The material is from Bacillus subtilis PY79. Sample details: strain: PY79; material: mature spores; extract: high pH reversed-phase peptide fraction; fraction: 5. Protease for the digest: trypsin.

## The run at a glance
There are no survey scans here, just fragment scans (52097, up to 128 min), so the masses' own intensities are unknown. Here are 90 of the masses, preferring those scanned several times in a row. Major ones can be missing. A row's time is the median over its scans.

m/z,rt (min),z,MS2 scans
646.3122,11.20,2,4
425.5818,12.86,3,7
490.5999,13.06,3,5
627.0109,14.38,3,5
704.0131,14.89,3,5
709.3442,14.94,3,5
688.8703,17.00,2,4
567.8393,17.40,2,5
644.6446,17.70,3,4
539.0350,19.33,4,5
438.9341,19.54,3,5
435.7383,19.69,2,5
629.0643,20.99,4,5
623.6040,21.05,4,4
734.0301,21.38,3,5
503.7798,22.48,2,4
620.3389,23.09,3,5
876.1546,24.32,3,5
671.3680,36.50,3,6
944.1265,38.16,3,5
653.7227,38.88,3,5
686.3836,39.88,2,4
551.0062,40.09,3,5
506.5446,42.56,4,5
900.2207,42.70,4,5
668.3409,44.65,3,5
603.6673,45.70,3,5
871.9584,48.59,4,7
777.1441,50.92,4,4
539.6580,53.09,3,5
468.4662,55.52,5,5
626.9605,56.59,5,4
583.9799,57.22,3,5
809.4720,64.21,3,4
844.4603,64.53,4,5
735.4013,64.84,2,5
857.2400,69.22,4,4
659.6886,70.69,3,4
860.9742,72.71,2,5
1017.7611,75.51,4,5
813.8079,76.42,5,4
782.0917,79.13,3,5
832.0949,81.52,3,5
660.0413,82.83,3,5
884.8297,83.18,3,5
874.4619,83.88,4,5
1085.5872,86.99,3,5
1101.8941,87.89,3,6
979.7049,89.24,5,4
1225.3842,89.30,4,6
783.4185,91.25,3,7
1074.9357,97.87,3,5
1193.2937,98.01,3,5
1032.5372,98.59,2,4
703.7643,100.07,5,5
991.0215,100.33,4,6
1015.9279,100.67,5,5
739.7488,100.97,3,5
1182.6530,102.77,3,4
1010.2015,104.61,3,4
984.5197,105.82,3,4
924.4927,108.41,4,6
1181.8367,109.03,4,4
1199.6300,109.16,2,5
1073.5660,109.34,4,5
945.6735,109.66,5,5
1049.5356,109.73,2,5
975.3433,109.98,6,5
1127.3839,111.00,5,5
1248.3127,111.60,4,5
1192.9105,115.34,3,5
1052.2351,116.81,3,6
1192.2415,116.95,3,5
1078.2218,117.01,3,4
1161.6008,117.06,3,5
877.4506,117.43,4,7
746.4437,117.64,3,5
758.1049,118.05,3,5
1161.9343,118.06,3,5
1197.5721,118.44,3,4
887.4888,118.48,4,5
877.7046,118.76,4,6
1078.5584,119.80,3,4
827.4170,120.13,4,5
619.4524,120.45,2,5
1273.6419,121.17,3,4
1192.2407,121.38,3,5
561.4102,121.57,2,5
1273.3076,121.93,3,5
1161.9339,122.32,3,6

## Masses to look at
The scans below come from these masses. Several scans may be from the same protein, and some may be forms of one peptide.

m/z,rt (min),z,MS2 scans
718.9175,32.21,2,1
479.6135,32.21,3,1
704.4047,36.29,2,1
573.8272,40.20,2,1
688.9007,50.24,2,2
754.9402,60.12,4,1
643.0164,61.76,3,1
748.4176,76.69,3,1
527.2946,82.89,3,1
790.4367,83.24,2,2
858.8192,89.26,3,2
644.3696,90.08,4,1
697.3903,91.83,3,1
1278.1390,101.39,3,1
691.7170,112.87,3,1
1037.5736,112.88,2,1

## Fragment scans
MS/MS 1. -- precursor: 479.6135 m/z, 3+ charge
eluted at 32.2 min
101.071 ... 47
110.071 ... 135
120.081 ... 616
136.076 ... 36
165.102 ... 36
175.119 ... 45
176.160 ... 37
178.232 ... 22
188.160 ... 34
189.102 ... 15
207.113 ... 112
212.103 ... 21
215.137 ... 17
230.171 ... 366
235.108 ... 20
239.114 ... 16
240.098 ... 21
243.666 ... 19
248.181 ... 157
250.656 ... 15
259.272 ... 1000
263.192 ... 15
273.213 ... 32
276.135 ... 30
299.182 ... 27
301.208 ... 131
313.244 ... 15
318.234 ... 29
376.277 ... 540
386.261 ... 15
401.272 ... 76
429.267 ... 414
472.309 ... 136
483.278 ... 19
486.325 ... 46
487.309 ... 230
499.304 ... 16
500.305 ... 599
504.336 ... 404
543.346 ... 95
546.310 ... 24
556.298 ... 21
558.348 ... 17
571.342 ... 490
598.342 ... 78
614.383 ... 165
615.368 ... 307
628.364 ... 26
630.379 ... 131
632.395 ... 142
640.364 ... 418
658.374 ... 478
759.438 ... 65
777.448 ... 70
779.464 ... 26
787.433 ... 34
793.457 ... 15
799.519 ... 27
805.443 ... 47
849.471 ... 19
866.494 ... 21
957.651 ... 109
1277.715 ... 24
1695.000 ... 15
Best match: [TMT6plex]-AQAASFQQK[TMT6plex] - very strong, 99%
Protein: Uroporphyrinogen-III synthase (hemD, P21248)
Marked peaks: Imm-Q at 101.071 | Imm-F at 120.081 | SF-CO internal at 207.113 | intact tag at 230.171 | SF internal at 235.108 | a1 at 273.213 | FQ internal at 276.135 | b1 at 301.208 | y1 at 376.277 | a2 at 401.272 | b2 at 429.267 | a3 at 472.309 | b3-NH3 at 483.278 | y2-H2O at 486.325 | y2-NH3 at 487.309 | b3 at 500.305 | y2 at 504.336 | a4 at 543.346 | b4 at 571.342 | y3-H2O at 614.383 | y3-NH3 at 615.368 | a5 at 630.379 | y3 at 632.395 | b5-H2O at 640.364 | b5 at 658.374 | a6 at 777.448 | y4 at 779.464 | b6-H2O at 787.433 | b6 at 805.443 | y5-NH3 at 849.471 | y5 at 866.494

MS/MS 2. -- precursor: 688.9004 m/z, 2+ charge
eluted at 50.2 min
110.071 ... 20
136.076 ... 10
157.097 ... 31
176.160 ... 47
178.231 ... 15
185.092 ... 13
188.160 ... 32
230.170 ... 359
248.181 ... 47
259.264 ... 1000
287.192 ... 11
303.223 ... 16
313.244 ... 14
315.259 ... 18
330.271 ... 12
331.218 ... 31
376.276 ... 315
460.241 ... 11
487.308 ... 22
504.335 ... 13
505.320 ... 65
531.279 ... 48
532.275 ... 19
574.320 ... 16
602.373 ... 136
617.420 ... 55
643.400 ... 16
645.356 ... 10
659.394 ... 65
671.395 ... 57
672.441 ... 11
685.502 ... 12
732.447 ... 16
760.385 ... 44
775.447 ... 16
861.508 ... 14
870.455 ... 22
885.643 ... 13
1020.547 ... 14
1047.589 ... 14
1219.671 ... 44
Best match: [TMT6plex]-TWGAN[Deamidated]LQK[TMT6plex] - very strong, 99%
Protein: Large ribosomal subunit protein bL28 (rpmB, P37807)
Marked peaks: intact tag at 230.170 | a1 at 303.223 | b1 at 331.218 | y1 at 376.276 | y2-NH3 at 487.308 | y2 at 504.335 | b3 at 574.320 | y3 at 617.420 | b4 at 645.356 | y4 at 732.447 | b5 at 760.385

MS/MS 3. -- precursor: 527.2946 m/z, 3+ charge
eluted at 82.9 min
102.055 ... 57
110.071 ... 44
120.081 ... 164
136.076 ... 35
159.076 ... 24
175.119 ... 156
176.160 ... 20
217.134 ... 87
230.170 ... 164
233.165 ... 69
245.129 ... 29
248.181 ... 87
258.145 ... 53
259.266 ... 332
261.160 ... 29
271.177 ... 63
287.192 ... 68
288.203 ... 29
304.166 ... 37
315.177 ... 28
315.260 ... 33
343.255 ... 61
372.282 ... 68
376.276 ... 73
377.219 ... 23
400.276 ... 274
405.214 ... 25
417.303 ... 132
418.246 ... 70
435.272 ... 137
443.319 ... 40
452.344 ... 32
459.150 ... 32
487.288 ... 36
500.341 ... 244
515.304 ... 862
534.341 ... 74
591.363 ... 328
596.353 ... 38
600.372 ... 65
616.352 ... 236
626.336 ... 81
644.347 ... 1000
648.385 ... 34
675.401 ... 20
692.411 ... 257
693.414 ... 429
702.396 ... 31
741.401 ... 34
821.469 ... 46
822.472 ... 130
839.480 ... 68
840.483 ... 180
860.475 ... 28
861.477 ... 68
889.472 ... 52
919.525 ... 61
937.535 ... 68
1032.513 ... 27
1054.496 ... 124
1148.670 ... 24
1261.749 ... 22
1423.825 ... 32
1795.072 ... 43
Best match: [TMT6plex]-GLDEPFTGVFIR - very strong, 99%
Protein: Pyridoxal 5'-phosphate synthase subunit PdxT (pdxT, P37528)
Marked peaks: Imm-E at 102.055 | Imm-F at 120.081 | TG internal at 159.076 | y1 at 175.119 | PF-CO internal at 217.134 | intact tag at 230.170 | FI-CO internal at 233.165 | PF internal at 245.129 | TGV internal at 258.145 | FI internal at 261.160 | y2-NH3 at 271.177 | b1 at 287.192 | y2 at 288.203 | GVF internal at 304.166 | a2 at 372.282 | b2 at 400.276 | FTGV internal at 405.214 | y3-NH3 at 418.246 | y3 at 435.272 | b3 at 515.304 | y4 at 534.341 | y5 at 591.363 | a4 at 616.352 | b4-H2O at 626.336 | b4 at 644.347 | y6 at 692.411 | b5 at 741.401 | y7-H2O at 821.469 | y7 at 839.480

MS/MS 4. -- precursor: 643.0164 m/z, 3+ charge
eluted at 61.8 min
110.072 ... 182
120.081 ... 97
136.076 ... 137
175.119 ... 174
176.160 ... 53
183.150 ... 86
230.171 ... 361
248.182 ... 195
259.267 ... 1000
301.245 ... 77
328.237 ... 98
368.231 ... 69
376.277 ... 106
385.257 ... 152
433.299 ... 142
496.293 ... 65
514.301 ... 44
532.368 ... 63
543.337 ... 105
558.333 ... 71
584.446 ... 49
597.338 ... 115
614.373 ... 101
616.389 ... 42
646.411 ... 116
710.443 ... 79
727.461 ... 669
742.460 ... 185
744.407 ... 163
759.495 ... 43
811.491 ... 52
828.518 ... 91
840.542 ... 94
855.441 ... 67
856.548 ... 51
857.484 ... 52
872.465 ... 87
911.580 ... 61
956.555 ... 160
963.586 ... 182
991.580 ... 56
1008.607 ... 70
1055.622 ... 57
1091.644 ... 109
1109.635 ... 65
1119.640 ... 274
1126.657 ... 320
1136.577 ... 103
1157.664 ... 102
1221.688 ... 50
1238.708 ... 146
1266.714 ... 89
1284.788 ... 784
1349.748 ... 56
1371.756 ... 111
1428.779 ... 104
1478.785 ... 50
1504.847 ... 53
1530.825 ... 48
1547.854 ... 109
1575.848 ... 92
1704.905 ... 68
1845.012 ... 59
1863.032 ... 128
Best match: [TMT6plex]-RLIDTYQFM[Oxidation]EPLR - very strong, 99%
Protein: Pyridoxal 5'-phosphate synthase subunit PdxT (pdxT, P37528)
Marked peaks: Imm-F at 120.081 | Imm-Y at 136.076 | y1 at 175.119 | intact tag at 230.171 | y3-NH3 at 368.231 | y3 at 385.257 | b6++ at 496.293 | y4 at 514.301 | a3 at 584.446 | y5-CH4SO at 597.338 | b4-NH3 at 710.443 | y6-CH4SO at 744.407 | b5-NH3 at 811.491 | b5 at 828.518 | y7-CH4SO at 872.465 | a6 at 963.586 | b6 at 991.580 | a7 at 1091.644 | b7 at 1119.640 | y9-CH4SO at 1136.577 | a8 at 1238.708 | b8 at 1266.714 | b9-CH4SO at 1349.748 | b10-CH4SO at 1478.785 | b11-CH4SO at 1575.848

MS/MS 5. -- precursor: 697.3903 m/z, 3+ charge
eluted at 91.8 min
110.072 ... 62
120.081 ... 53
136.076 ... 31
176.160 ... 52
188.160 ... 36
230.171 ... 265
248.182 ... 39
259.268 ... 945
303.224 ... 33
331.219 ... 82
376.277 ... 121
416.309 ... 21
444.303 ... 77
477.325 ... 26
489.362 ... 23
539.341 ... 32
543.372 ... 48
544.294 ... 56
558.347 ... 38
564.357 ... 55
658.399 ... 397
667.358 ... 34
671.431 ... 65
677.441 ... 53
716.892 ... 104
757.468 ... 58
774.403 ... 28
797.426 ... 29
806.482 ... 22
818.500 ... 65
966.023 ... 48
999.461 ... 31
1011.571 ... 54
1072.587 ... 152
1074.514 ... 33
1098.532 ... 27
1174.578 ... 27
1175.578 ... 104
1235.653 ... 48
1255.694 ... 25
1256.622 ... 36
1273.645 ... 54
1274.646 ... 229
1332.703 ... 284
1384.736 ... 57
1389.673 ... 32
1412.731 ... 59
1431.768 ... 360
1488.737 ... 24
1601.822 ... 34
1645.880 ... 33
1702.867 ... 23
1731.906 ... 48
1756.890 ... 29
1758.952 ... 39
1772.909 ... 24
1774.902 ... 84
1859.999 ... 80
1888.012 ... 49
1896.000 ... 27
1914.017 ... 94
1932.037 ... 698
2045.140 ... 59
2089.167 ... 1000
Best match: [TMT6plex]-VTQLFVEM[Oxidation]VEEYK[TMT6plex] selected as M+1 - very weak, 30%
Protein: Pyridoxal 5'-phosphate synthase subunit PdxT (pdxT, P37528), if the peptide is right
Marked peaks: Imm-F at 120.081 | Imm-Y at 136.076 | intact tag at 230.171 | y1 at 376.277 | y2 at 539.341 | b3 at 558.347 | b4 at 671.431 | y4 at 797.426 | b5 at 818.500

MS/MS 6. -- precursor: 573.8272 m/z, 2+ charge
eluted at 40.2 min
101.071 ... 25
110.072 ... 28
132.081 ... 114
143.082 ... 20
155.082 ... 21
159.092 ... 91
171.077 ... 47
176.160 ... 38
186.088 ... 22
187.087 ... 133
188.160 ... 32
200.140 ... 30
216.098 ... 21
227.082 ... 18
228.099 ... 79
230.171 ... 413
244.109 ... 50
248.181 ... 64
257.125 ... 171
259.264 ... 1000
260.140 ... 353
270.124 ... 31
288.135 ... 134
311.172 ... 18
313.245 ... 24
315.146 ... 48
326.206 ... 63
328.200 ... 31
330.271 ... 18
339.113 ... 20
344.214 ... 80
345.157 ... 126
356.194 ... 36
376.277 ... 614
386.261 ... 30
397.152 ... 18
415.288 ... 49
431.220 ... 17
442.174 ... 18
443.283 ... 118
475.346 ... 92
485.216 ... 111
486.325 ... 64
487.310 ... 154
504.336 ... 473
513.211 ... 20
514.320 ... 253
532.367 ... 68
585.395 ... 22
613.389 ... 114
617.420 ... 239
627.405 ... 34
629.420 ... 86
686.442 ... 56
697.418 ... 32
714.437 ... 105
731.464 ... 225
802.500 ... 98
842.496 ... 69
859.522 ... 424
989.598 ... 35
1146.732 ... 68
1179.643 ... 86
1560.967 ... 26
Relative to scan 2, the neutral mass is about 230.15 Da lighter. The peaks in common include that scan's y1, y2 and y3.
Best match: TWGANLQK[TMT6plex] - very strong, 99%
Protein: Large ribosomal subunit protein bL28 (rpmB, P37807)
Marked peaks: Imm-Q at 101.071 | Imm-W at 159.092 | AN internal at 186.088 | intact tag at 230.171 | WG internal at 244.109 | a2 at 260.140 | b2-H2O at 270.124 | b2 at 288.135 | WGA internal at 315.146 | b3 at 345.157 | NLQ internal at 356.194 | y1 at 376.277 | y2-H2O at 486.325 | y2-NH3 at 487.310 | y2 at 504.336 | b5-NH3 at 513.211 | y3 at 617.420 | y4-NH3 at 714.437 | y4 at 731.464 | y5 at 802.500 | y6-NH3 at 842.496 | y6 at 859.522

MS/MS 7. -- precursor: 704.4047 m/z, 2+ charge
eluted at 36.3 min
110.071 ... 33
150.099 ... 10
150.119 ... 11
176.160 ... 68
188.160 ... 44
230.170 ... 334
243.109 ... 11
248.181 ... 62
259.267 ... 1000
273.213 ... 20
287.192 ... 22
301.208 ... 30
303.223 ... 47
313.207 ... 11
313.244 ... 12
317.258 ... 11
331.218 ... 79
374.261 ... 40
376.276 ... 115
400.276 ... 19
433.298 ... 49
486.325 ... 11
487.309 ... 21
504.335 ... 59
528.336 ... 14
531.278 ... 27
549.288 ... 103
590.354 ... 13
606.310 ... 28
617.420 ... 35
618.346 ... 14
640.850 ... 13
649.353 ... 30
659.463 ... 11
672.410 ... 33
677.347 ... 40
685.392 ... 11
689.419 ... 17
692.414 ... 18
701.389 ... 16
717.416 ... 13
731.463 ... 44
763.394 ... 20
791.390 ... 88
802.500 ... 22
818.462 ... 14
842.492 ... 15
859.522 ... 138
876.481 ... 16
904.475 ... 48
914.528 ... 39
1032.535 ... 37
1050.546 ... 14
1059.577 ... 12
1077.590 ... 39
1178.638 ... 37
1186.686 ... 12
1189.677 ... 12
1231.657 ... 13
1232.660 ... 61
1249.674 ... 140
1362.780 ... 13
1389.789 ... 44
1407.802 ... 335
Against scan 6, the neutral mass is about 261.16 Da heavier. Shared peaks include that scan's y1, y2, y3, y4, y5 and y6. Moved by the same mass: that scan's b2 to 549.288, b3 to 606.310.
Best match: [TMT6plex]-TW[Dioxidation]GANLQK[TMT6plex] - strong, 90%
Protein: Large ribosomal subunit protein bL28 (rpmB, P37807)
Marked peaks: intact tag at 230.170 | GAN internal at 243.109 | a1 at 303.223 | b1 at 331.218 | y1 at 376.276 | y2-H2O at 486.325 | y2-NH3 at 487.309 | y2 at 504.335 | b2-H2O at 531.278 | b2 at 549.288 | b3 at 606.310 | y3 at 617.420 | a4 at 649.353 | b4 at 677.347 | y4 at 731.463 | a5 at 763.394 | b5 at 791.390 | y5 at 802.500 | y6-NH3 at 842.492 | y6 at 859.522 | a6 at 876.481 | b6 at 904.475 | b7 at 1032.535 | y7 at 1077.590 | precursor at 1407.802

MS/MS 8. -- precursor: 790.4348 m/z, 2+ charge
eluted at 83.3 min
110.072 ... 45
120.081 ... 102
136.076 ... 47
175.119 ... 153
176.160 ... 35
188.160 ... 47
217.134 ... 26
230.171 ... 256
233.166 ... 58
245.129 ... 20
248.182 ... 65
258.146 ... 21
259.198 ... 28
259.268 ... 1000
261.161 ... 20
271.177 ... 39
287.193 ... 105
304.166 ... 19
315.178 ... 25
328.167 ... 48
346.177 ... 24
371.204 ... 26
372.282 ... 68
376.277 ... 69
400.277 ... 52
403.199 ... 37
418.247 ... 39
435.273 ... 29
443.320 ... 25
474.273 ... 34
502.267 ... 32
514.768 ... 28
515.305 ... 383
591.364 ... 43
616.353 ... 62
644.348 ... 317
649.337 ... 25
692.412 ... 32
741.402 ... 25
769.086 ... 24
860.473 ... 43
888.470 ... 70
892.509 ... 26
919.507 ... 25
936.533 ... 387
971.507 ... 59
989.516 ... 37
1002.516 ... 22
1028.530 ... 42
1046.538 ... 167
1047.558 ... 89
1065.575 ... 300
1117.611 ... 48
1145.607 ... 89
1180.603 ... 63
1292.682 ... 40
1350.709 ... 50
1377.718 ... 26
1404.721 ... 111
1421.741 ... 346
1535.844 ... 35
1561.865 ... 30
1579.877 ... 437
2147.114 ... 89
Same neutral mass as scan 3, in a different charge state and at about the same time. Recurring here: scan 3's b2, b3, b4, b5, y1, y3, y5 and y6.
Best match: [TMT6plex]-GLDEPFTGVFIR - very strong, 99%
Protein: Pyridoxal 5'-phosphate synthase subunit PdxT (pdxT, P37528)
Marked peaks: Imm-F at 120.081 | y1 at 175.119 | PF-CO internal at 217.134 | intact tag at 230.171 | FI-CO internal at 233.166 | PF internal at 245.129 | TGV internal at 258.146 | a1 at 259.198 | FI internal at 261.161 | y2-NH3 at 271.177 | b1 at 287.193 | GVF internal at 304.166 | PFT-H2O internal at 328.167 | PFT internal at 346.177 | a2 at 372.282 | b2 at 400.277 | PFTG internal at 403.199 | y3-NH3 at 418.247 | y3 at 435.273 | PFTGV internal at 502.267 | b3 at 515.305 | y5 at 591.364 | a4 at 616.353 | b4 at 644.348 | PFTGVF internal at 649.337 | y6 at 692.412 | b5 at 741.402 | a6 at 860.473 | b6 at 888.470 | y8-NH3 at 919.507 | y8 at 936.533 | b7-H2O at 971.507 | b7 at 989.516 | b8-H2O at 1028.530 | b8 at 1046.538 | y9-H2O at 1047.558 | y9 at 1065.575 | a9 at 1117.611 | b9 at 1145.607 | y10 at 1180.603 | b10 at 1292.682 | precursor at 1579.877

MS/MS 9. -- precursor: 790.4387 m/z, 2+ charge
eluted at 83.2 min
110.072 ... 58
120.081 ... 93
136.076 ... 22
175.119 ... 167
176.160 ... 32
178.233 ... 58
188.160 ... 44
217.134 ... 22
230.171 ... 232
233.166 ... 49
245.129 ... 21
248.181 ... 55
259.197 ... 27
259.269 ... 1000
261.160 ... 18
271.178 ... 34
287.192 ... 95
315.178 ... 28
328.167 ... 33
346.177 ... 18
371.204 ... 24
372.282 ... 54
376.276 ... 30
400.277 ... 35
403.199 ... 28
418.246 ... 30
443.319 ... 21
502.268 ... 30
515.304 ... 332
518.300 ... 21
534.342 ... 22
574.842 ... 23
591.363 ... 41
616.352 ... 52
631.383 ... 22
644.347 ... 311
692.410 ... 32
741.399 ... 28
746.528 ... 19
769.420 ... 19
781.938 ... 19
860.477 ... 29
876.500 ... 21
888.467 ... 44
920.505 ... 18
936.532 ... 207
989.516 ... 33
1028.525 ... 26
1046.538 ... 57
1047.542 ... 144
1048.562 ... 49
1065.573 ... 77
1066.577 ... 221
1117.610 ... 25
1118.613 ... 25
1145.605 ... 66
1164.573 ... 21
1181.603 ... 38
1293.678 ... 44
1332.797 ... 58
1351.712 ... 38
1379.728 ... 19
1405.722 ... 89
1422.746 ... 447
Same neutral mass as scan 3, at another charge and at about the same time. Shared peaks include scan 3's b2, b3, b4, b5, y1, y4, y5 and y6.
Best match: [TMT6plex]-GLDEPFTGVFIR - very strong, 99%
Protein: Pyridoxal 5'-phosphate synthase subunit PdxT (pdxT, P37528)
Marked peaks: Imm-F at 120.081 | y1 at 175.119 | PF-CO internal at 217.134 | intact tag at 230.171 | FI-CO internal at 233.166 | PF internal at 245.129 | a1 at 259.197 | FI internal at 261.160 | y2-NH3 at 271.178 | b1 at 287.192 | PFT-H2O internal at 328.167 | PFT internal at 346.177 | a2 at 372.282 | b2 at 400.277 | PFTG internal at 403.199 | y3-NH3 at 418.246 | PFTGV internal at 502.268 | b3 at 515.304 | y4 at 534.342 | y5 at 591.363 | a4 at 616.352 | b4 at 644.347 | y6 at 692.410 | b5 at 741.399 | a6 at 860.477 | b6 at 888.467 | y8 at 936.532 | b7 at 989.516 | b8-H2O at 1028.525 | b8 at 1046.538 | y9 at 1065.573 | a9 at 1117.610 | a9 isotope at 1118.613 | b9 at 1145.605 | y11 at 1293.678

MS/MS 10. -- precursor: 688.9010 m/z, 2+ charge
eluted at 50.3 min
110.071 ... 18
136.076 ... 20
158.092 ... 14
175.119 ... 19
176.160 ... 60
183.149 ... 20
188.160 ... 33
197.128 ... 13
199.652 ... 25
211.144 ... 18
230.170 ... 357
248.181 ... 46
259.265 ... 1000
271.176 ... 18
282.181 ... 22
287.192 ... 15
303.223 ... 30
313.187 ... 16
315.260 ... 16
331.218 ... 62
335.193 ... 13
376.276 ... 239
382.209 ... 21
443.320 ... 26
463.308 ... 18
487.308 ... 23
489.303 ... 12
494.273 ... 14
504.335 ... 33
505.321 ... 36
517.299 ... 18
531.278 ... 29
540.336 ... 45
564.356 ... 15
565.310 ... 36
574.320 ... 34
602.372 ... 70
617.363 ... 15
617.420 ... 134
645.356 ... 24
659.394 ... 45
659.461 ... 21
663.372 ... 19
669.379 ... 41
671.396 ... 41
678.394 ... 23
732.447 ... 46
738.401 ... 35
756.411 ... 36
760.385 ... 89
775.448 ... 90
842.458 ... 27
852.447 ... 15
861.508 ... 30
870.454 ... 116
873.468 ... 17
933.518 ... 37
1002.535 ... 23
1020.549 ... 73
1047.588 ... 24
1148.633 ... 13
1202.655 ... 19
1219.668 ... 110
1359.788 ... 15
The same precursor as scan 2 and at about the same time. The peaks in common include scan 2's b1, b3, b4, b5, y1, y2, y3 and y4.
Best match: [TMT6plex]-TWGAN[Deamidated]LQK[TMT6plex] - very strong, 99%
Protein: Large ribosomal subunit protein bL28 (rpmB, P37807)
Marked peaks: intact tag at 230.170 | a1 at 303.223 | b1 at 331.218 | y1 at 376.276 | y2-NH3 at 487.308 | a2 at 489.303 | y2 at 504.335 | b2 at 517.299 | b3 at 574.320 | a4 at 617.363 | y3 at 617.420 | b4 at 645.356 | y4 at 732.447 | b5 at 760.385 | b6 at 873.468

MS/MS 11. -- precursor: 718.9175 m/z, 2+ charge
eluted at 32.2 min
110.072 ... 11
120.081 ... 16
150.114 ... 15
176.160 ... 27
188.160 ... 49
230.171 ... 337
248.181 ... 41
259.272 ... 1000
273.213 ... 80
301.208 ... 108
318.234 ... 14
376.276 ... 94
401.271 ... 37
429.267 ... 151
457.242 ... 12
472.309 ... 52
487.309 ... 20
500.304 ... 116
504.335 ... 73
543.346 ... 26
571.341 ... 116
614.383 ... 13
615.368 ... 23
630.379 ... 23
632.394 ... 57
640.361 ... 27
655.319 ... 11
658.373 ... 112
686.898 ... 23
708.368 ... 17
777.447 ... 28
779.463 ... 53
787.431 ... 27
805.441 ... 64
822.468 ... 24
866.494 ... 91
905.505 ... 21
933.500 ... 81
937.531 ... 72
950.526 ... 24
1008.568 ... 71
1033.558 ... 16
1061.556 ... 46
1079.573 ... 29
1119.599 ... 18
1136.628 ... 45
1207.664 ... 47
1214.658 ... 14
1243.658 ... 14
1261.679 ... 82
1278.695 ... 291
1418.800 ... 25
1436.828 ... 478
The same neutral mass as scan 1, in a different charge state and at about the same time. The peaks in common include that scan's b4, b5, b6, y1, y2, y3, y4 and y5.
Best match: [TMT6plex]-AQAASFQQK[TMT6plex] - very strong, 99%
Protein: Uroporphyrinogen-III synthase (hemD, P21248)
Marked peaks: Imm-F at 120.081 | intact tag at 230.171 | a1 at 273.213 | b1 at 301.208 | y1 at 376.276 | a2 at 401.271 | b2 at 429.267 | a3 at 472.309 | y2-NH3 at 487.309 | b3 at 500.304 | y2 at 504.335 | a4 at 543.346 | b4 at 571.341 | y3-H2O at 614.383 | y3-NH3 at 615.368 | a5 at 630.379 | y3 at 632.394 | b5-H2O at 640.361 | b5 at 658.373 | a6 at 777.447 | y4 at 779.463 | b6-H2O at 787.431 | b6 at 805.441 | y5 at 866.494 | a7 at 905.505 | b7 at 933.500 | y6 at 937.531 | y7 at 1008.568 | a8 at 1033.558 | b8 at 1061.556 | y8-NH3 at 1119.599 | y8 at 1136.628 | precursor at 1436.828

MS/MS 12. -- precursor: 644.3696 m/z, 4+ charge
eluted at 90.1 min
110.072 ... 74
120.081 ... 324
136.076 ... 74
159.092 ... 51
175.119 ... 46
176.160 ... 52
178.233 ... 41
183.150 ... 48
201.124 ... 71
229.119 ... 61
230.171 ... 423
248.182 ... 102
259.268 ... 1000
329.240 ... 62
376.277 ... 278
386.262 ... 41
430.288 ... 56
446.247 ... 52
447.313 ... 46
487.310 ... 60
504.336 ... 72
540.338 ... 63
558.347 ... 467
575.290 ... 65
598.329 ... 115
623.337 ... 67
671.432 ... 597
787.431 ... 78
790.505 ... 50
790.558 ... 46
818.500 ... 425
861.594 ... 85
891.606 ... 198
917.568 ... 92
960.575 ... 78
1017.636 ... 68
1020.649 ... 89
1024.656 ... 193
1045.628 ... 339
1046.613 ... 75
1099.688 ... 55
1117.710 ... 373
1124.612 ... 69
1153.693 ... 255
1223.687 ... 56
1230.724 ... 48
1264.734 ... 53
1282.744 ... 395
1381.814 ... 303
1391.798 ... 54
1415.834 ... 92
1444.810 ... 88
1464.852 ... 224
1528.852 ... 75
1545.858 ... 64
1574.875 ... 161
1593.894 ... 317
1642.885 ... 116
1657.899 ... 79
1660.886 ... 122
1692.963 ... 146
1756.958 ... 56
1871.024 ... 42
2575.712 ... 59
Best match: [TMT6plex]-VTQLFVEM[Oxidation]VEEYK[TMT6plex]QK[TMT6plex] - strong, 95%
Protein: Pyridoxal 5'-phosphate synthase subunit PdxT (pdxT, P37528)
Marked peaks: Imm-F at 120.081 | Imm-Y at 136.076 | VE-CO internal at 201.124 | VE internal at 229.119 | intact tag at 230.171 | b1 at 329.240 | y1 at 376.277 | b2 at 430.288 | y2-NH3 at 487.310 | y2 at 504.336 | b3-H2O at 540.338 | b3 at 558.347 | b4 at 671.432 | a5 at 790.505 | b5 at 818.500 | y3 at 861.594 | b6 at 917.568 | y4 at 1024.656 | b7 at 1046.613 | y5 at 1153.693 | y6-H2O at 1264.734 | y6 at 1282.744 | y7 at 1381.814 | y8-CH4SO at 1464.852 | y8 at 1528.852 | y9-CH4SO at 1593.894 | y9 at 1657.899 | y10-CH4SO at 1692.963 | y10 at 1756.958

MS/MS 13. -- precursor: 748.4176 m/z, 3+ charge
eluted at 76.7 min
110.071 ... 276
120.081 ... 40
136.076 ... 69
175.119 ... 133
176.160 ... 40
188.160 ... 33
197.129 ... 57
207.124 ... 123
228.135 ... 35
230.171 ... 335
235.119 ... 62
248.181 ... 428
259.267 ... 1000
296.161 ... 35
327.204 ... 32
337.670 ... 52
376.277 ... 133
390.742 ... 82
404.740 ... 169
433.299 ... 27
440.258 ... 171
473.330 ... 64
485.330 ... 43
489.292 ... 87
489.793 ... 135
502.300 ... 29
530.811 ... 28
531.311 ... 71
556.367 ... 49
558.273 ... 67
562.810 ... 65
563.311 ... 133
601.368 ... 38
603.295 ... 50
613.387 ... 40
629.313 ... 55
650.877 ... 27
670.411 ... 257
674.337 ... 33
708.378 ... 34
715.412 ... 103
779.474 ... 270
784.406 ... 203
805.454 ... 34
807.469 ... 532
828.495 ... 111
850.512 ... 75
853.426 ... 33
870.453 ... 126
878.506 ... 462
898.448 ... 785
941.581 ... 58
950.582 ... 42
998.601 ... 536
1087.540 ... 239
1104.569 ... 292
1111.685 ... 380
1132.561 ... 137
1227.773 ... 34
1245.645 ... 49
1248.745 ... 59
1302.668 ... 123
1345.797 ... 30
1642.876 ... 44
Best match: [TMT6plex]-EIAGS[Dehydrated]DNPHLGLLNVVVER - weak, 50% or [TMT6plex]-E[Dehydrated]IAGSDNPHLGLLNVVVER - very weak, 25% or [TMT6plex]-EIAGSD[Dehydrated]NPHLGLLNVVVER - very weak, 10%
Protein: Pyridoxal 5'-phosphate synthase subunit PdxT (pdxT, P37528)
Marked peaks, assuming the first: Imm-H at 110.071 | y1 at 175.119 | intact tag at 230.171 | LNV internal at 327.204 | y4 at 502.300 | b9-NH3++ at 558.273 | y5 at 601.368 | b12++ at 708.378 | y6 at 715.412 | b6 at 784.406 | y7 at 828.495 | a7 at 870.453 | b7 at 898.448 | y8 at 941.581 | y9 at 998.601 | a9 at 1104.569 | y10 at 1111.685 | b9 at 1132.561 | b10 at 1245.645 | y11 at 1248.745 | b11 at 1302.668 | y12 at 1345.797 | b14 at 1642.876

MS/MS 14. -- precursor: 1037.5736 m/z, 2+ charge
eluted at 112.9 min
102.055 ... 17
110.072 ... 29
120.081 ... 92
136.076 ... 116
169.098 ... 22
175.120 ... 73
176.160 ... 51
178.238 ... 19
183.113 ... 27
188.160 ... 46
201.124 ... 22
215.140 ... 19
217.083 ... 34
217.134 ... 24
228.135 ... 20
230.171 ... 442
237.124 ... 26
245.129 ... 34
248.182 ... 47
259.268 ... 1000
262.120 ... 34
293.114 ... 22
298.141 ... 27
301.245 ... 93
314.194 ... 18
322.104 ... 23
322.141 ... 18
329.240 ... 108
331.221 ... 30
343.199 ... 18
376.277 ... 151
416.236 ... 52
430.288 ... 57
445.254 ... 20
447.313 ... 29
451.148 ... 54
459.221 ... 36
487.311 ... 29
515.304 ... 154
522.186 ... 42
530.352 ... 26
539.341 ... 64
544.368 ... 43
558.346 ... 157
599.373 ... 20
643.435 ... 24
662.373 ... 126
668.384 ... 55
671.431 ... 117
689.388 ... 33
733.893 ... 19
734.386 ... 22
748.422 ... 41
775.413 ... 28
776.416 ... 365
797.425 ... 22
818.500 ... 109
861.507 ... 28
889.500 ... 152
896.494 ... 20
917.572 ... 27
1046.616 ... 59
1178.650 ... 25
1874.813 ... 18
Best match: [TMT6plex]-VTQLFVEMVEEYK[TMT6plex] selected as M+1 - very strong, 99%
Protein: Pyridoxal 5'-phosphate synthase subunit PdxT (pdxT, P37528)
Marked peaks: Imm-E at 102.055 | Imm-F at 120.081 | Imm-Y at 136.076 | intact tag at 230.171 | a1 at 301.245 | b1 at 329.240 | TQL internal at 343.199 | y1 at 376.277 | b2 at 430.288 | a3 at 530.352 | y2 at 539.341 | b3 at 558.346 | a4 at 643.435 | y3 at 668.384 | b4 at 671.431 | y4 at 797.425 | b5 at 818.500 | y5 at 896.494 | b6 at 917.572 | b7 at 1046.616

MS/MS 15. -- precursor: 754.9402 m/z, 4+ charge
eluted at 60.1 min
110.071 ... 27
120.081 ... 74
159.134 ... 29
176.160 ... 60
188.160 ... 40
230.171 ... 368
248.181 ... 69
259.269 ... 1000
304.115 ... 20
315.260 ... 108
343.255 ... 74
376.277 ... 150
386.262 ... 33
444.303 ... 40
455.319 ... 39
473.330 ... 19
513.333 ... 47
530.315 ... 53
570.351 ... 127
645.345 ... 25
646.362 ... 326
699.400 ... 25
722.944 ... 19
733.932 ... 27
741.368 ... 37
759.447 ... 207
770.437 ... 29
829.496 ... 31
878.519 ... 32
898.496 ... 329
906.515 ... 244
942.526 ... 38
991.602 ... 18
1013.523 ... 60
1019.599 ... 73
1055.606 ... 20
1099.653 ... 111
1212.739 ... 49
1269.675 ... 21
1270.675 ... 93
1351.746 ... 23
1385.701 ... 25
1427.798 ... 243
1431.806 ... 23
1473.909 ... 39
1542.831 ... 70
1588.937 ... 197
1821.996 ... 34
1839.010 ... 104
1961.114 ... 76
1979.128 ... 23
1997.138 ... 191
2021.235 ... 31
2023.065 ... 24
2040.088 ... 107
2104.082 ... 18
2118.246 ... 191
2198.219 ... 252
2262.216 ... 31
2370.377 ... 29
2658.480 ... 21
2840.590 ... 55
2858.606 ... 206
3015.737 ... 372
Best match: none found

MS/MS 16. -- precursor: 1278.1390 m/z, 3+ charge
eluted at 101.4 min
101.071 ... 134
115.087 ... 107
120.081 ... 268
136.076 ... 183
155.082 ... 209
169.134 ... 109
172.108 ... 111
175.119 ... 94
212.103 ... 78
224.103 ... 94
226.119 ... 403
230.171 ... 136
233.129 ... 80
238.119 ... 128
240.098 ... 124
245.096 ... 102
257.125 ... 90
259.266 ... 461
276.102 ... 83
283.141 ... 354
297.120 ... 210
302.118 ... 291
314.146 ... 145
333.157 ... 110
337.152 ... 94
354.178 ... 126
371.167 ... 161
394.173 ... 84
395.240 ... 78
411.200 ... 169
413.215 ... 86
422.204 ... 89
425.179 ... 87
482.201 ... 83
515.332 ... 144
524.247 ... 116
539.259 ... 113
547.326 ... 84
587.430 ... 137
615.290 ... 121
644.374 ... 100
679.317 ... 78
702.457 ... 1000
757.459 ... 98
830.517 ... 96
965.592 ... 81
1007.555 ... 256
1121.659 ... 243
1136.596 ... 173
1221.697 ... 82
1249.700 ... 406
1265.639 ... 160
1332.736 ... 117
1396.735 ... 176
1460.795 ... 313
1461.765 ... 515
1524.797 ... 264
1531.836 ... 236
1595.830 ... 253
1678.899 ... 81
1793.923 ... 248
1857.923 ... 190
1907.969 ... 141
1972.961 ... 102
Best match: no reliable match

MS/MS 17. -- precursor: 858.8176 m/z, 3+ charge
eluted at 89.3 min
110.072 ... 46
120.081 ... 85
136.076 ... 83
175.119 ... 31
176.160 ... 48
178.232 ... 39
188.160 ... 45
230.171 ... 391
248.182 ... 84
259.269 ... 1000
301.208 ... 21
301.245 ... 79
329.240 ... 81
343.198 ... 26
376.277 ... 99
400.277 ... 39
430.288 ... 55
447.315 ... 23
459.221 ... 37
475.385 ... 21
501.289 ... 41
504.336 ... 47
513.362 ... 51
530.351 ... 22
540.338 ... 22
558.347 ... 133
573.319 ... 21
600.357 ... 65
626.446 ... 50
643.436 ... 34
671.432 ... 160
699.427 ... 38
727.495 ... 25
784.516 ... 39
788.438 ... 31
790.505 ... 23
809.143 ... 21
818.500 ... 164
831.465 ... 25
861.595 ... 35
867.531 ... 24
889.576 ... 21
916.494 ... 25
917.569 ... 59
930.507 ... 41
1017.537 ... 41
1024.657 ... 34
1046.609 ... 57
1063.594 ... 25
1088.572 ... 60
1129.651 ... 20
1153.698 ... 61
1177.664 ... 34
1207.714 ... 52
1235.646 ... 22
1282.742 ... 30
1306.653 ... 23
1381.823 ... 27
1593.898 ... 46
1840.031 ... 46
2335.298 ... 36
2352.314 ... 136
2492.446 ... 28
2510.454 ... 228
The same neutral mass as scan 12, in a different charge state. The peaks in common include scan 12's b7, y1, y2, y3, y4, y5, y6 and y7.
Best match: [TMT6plex]-VTQLFVEM[Oxidation]VEEYK[TMT6plex]QK[TMT6plex] - very strong, 99%
Protein: Pyridoxal 5'-phosphate synthase subunit PdxT (pdxT, P37528)
Marked peaks: Imm-F at 120.081 | Imm-Y at 136.076 | intact tag at 230.171 | a1 at 301.245 | b1 at 329.240 | TQL internal at 343.198 | y1 at 376.277 | b2 at 430.288 | y2 at 504.336 | a3 at 530.351 | b3-H2O at 540.338 | b3 at 558.347 | a4 at 643.436 | b4 at 671.432 | a5 at 790.505 | b5 at 818.500 | y3 at 861.595 | a6 at 889.576 | b6 at 917.569 | y4 at 1024.657 | b7 at 1046.609 | b8-CH4SO at 1129.651 | y5 at 1153.698 | y6 at 1282.742 | y7 at 1381.823 | y9-CH4SO at 1593.898 | y11-CH4SO at 1840.031

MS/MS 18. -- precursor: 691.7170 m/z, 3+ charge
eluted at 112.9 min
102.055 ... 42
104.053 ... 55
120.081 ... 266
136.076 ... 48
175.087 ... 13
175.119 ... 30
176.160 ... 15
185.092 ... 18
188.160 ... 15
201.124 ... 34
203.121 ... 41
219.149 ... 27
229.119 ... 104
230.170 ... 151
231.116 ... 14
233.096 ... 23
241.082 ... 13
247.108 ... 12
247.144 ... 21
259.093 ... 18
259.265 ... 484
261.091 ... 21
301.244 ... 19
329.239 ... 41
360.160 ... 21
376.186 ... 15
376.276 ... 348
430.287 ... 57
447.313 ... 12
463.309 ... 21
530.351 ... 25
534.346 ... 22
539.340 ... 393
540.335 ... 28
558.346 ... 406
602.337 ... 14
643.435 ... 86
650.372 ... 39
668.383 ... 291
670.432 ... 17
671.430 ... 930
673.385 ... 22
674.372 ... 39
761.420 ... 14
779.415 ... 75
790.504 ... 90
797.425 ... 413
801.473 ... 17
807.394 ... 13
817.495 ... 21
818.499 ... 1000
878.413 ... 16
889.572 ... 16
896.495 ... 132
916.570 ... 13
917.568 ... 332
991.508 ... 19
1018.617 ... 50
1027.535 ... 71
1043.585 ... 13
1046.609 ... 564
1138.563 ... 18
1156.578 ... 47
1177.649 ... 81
Compared with scan 17, the neutral mass is about 501.30 Da lighter. Shared peaks include scan 17's b1, b2, b3, b4, b5, b6, b7 and y1.
Best match: [TMT6plex]-VTQLFVEMVEEYK[TMT6plex] - very strong, 99%
Protein: Pyridoxal 5'-phosphate synthase subunit PdxT (pdxT, P37528)
Marked peaks: Imm-E at 102.055 | Imm-M at 104.053 | Imm-F at 120.081 | Imm-Y at 136.076 | VE-CO internal at 201.124 | MV-CO internal at 203.121 | FV-CO internal at 219.149 | VE internal at 229.119 | intact tag at 230.170 | MV internal at 231.116 | EM-CO internal at 233.096 | EE-H2O internal at 241.082 | FV internal at 247.144 | EE internal at 259.093 | EM internal at 261.091 | a1 at 301.244 | b1 at 329.239 | VEM internal at 360.160 | FVE internal at 376.186 | y1 at 376.276 | b2 at 430.287 | a3 at 530.351 | y2 at 539.340 | b3-H2O at 540.335 | b3 at 558.346 | a4 at 643.435 | y3-H2O at 650.372 | y3 at 668.383 | b4 at 671.430 | y4-H2O at 779.415 | a5 at 790.504 | y4 at 797.425 | b5-NH3 at 801.473 | b5 at 818.499 | a6 at 889.572 | y5 at 896.495 | b6 at 917.568 | a7 at 1018.617 | y6 at 1027.535 | b7 at 1046.609 | y7-H2O at 1138.563 | y7 at 1156.578 | b8 at 1177.649

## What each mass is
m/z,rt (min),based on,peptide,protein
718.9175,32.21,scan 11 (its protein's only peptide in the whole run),[TMT6plex]-AQAASFQQK[TMT6plex],hemD (rests on one peptide)
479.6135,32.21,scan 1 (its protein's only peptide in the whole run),[TMT6plex]-AQAASFQQK[TMT6plex],hemD (rests on one peptide)
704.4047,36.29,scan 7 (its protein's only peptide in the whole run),[TMT6plex]-TW[Dioxidation]GANLQK[TMT6plex],rpmB (rests on one peptide)
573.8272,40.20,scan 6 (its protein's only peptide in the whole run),TWGANLQK[TMT6plex],rpmB (rests on one peptide)
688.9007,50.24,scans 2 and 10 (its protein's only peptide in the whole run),[TMT6plex]-TWGAN[Deamidated]LQK[TMT6plex],rpmB (rests on one peptide)
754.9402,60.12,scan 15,not assigned,-
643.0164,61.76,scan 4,[TMT6plex]-RLIDTYQFM[Oxidation]EPLR,pdxT
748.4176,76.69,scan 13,[TMT6plex]-EIAGS[Dehydrated]DNPHLGLLNVVVER (site uncertain),pdxT
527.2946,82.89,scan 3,[TMT6plex]-GLDEPFTGVFIR,pdxT
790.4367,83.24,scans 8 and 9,[TMT6plex]-GLDEPFTGVFIR,pdxT
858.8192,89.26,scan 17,[TMT6plex]-VTQLFVEM[Oxidation]VEEYK[TMT6plex]QK[TMT6plex],pdxT
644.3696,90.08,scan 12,[TMT6plex]-VTQLFVEM[Oxidation]VEEYK[TMT6plex]QK[TMT6plex],pdxT
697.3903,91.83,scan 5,[TMT6plex]-VTQLFVEM[Oxidation]VEEYK[TMT6plex] selected as M+1 (only a guess),"pdxT, if the peptide is right"
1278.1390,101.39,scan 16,not assigned,-
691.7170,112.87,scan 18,[TMT6plex]-VTQLFVEMVEEYK[TMT6plex],pdxT
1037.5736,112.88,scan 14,[TMT6plex]-VTQLFVEMVEEYK[TMT6plex] selected as M+1,pdxT

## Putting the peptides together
- Scans 3, 4, 8, 9, 12, 13, 14, 17 and 18: 5 peptides of Pyridoxal 5'-phosphate synthase subunit PdxT (pdxT, P37528). These scans cover residues 54-66, 88-106, 124-135 and 179-193 of its 196 residues. Scan 5 may belong here too.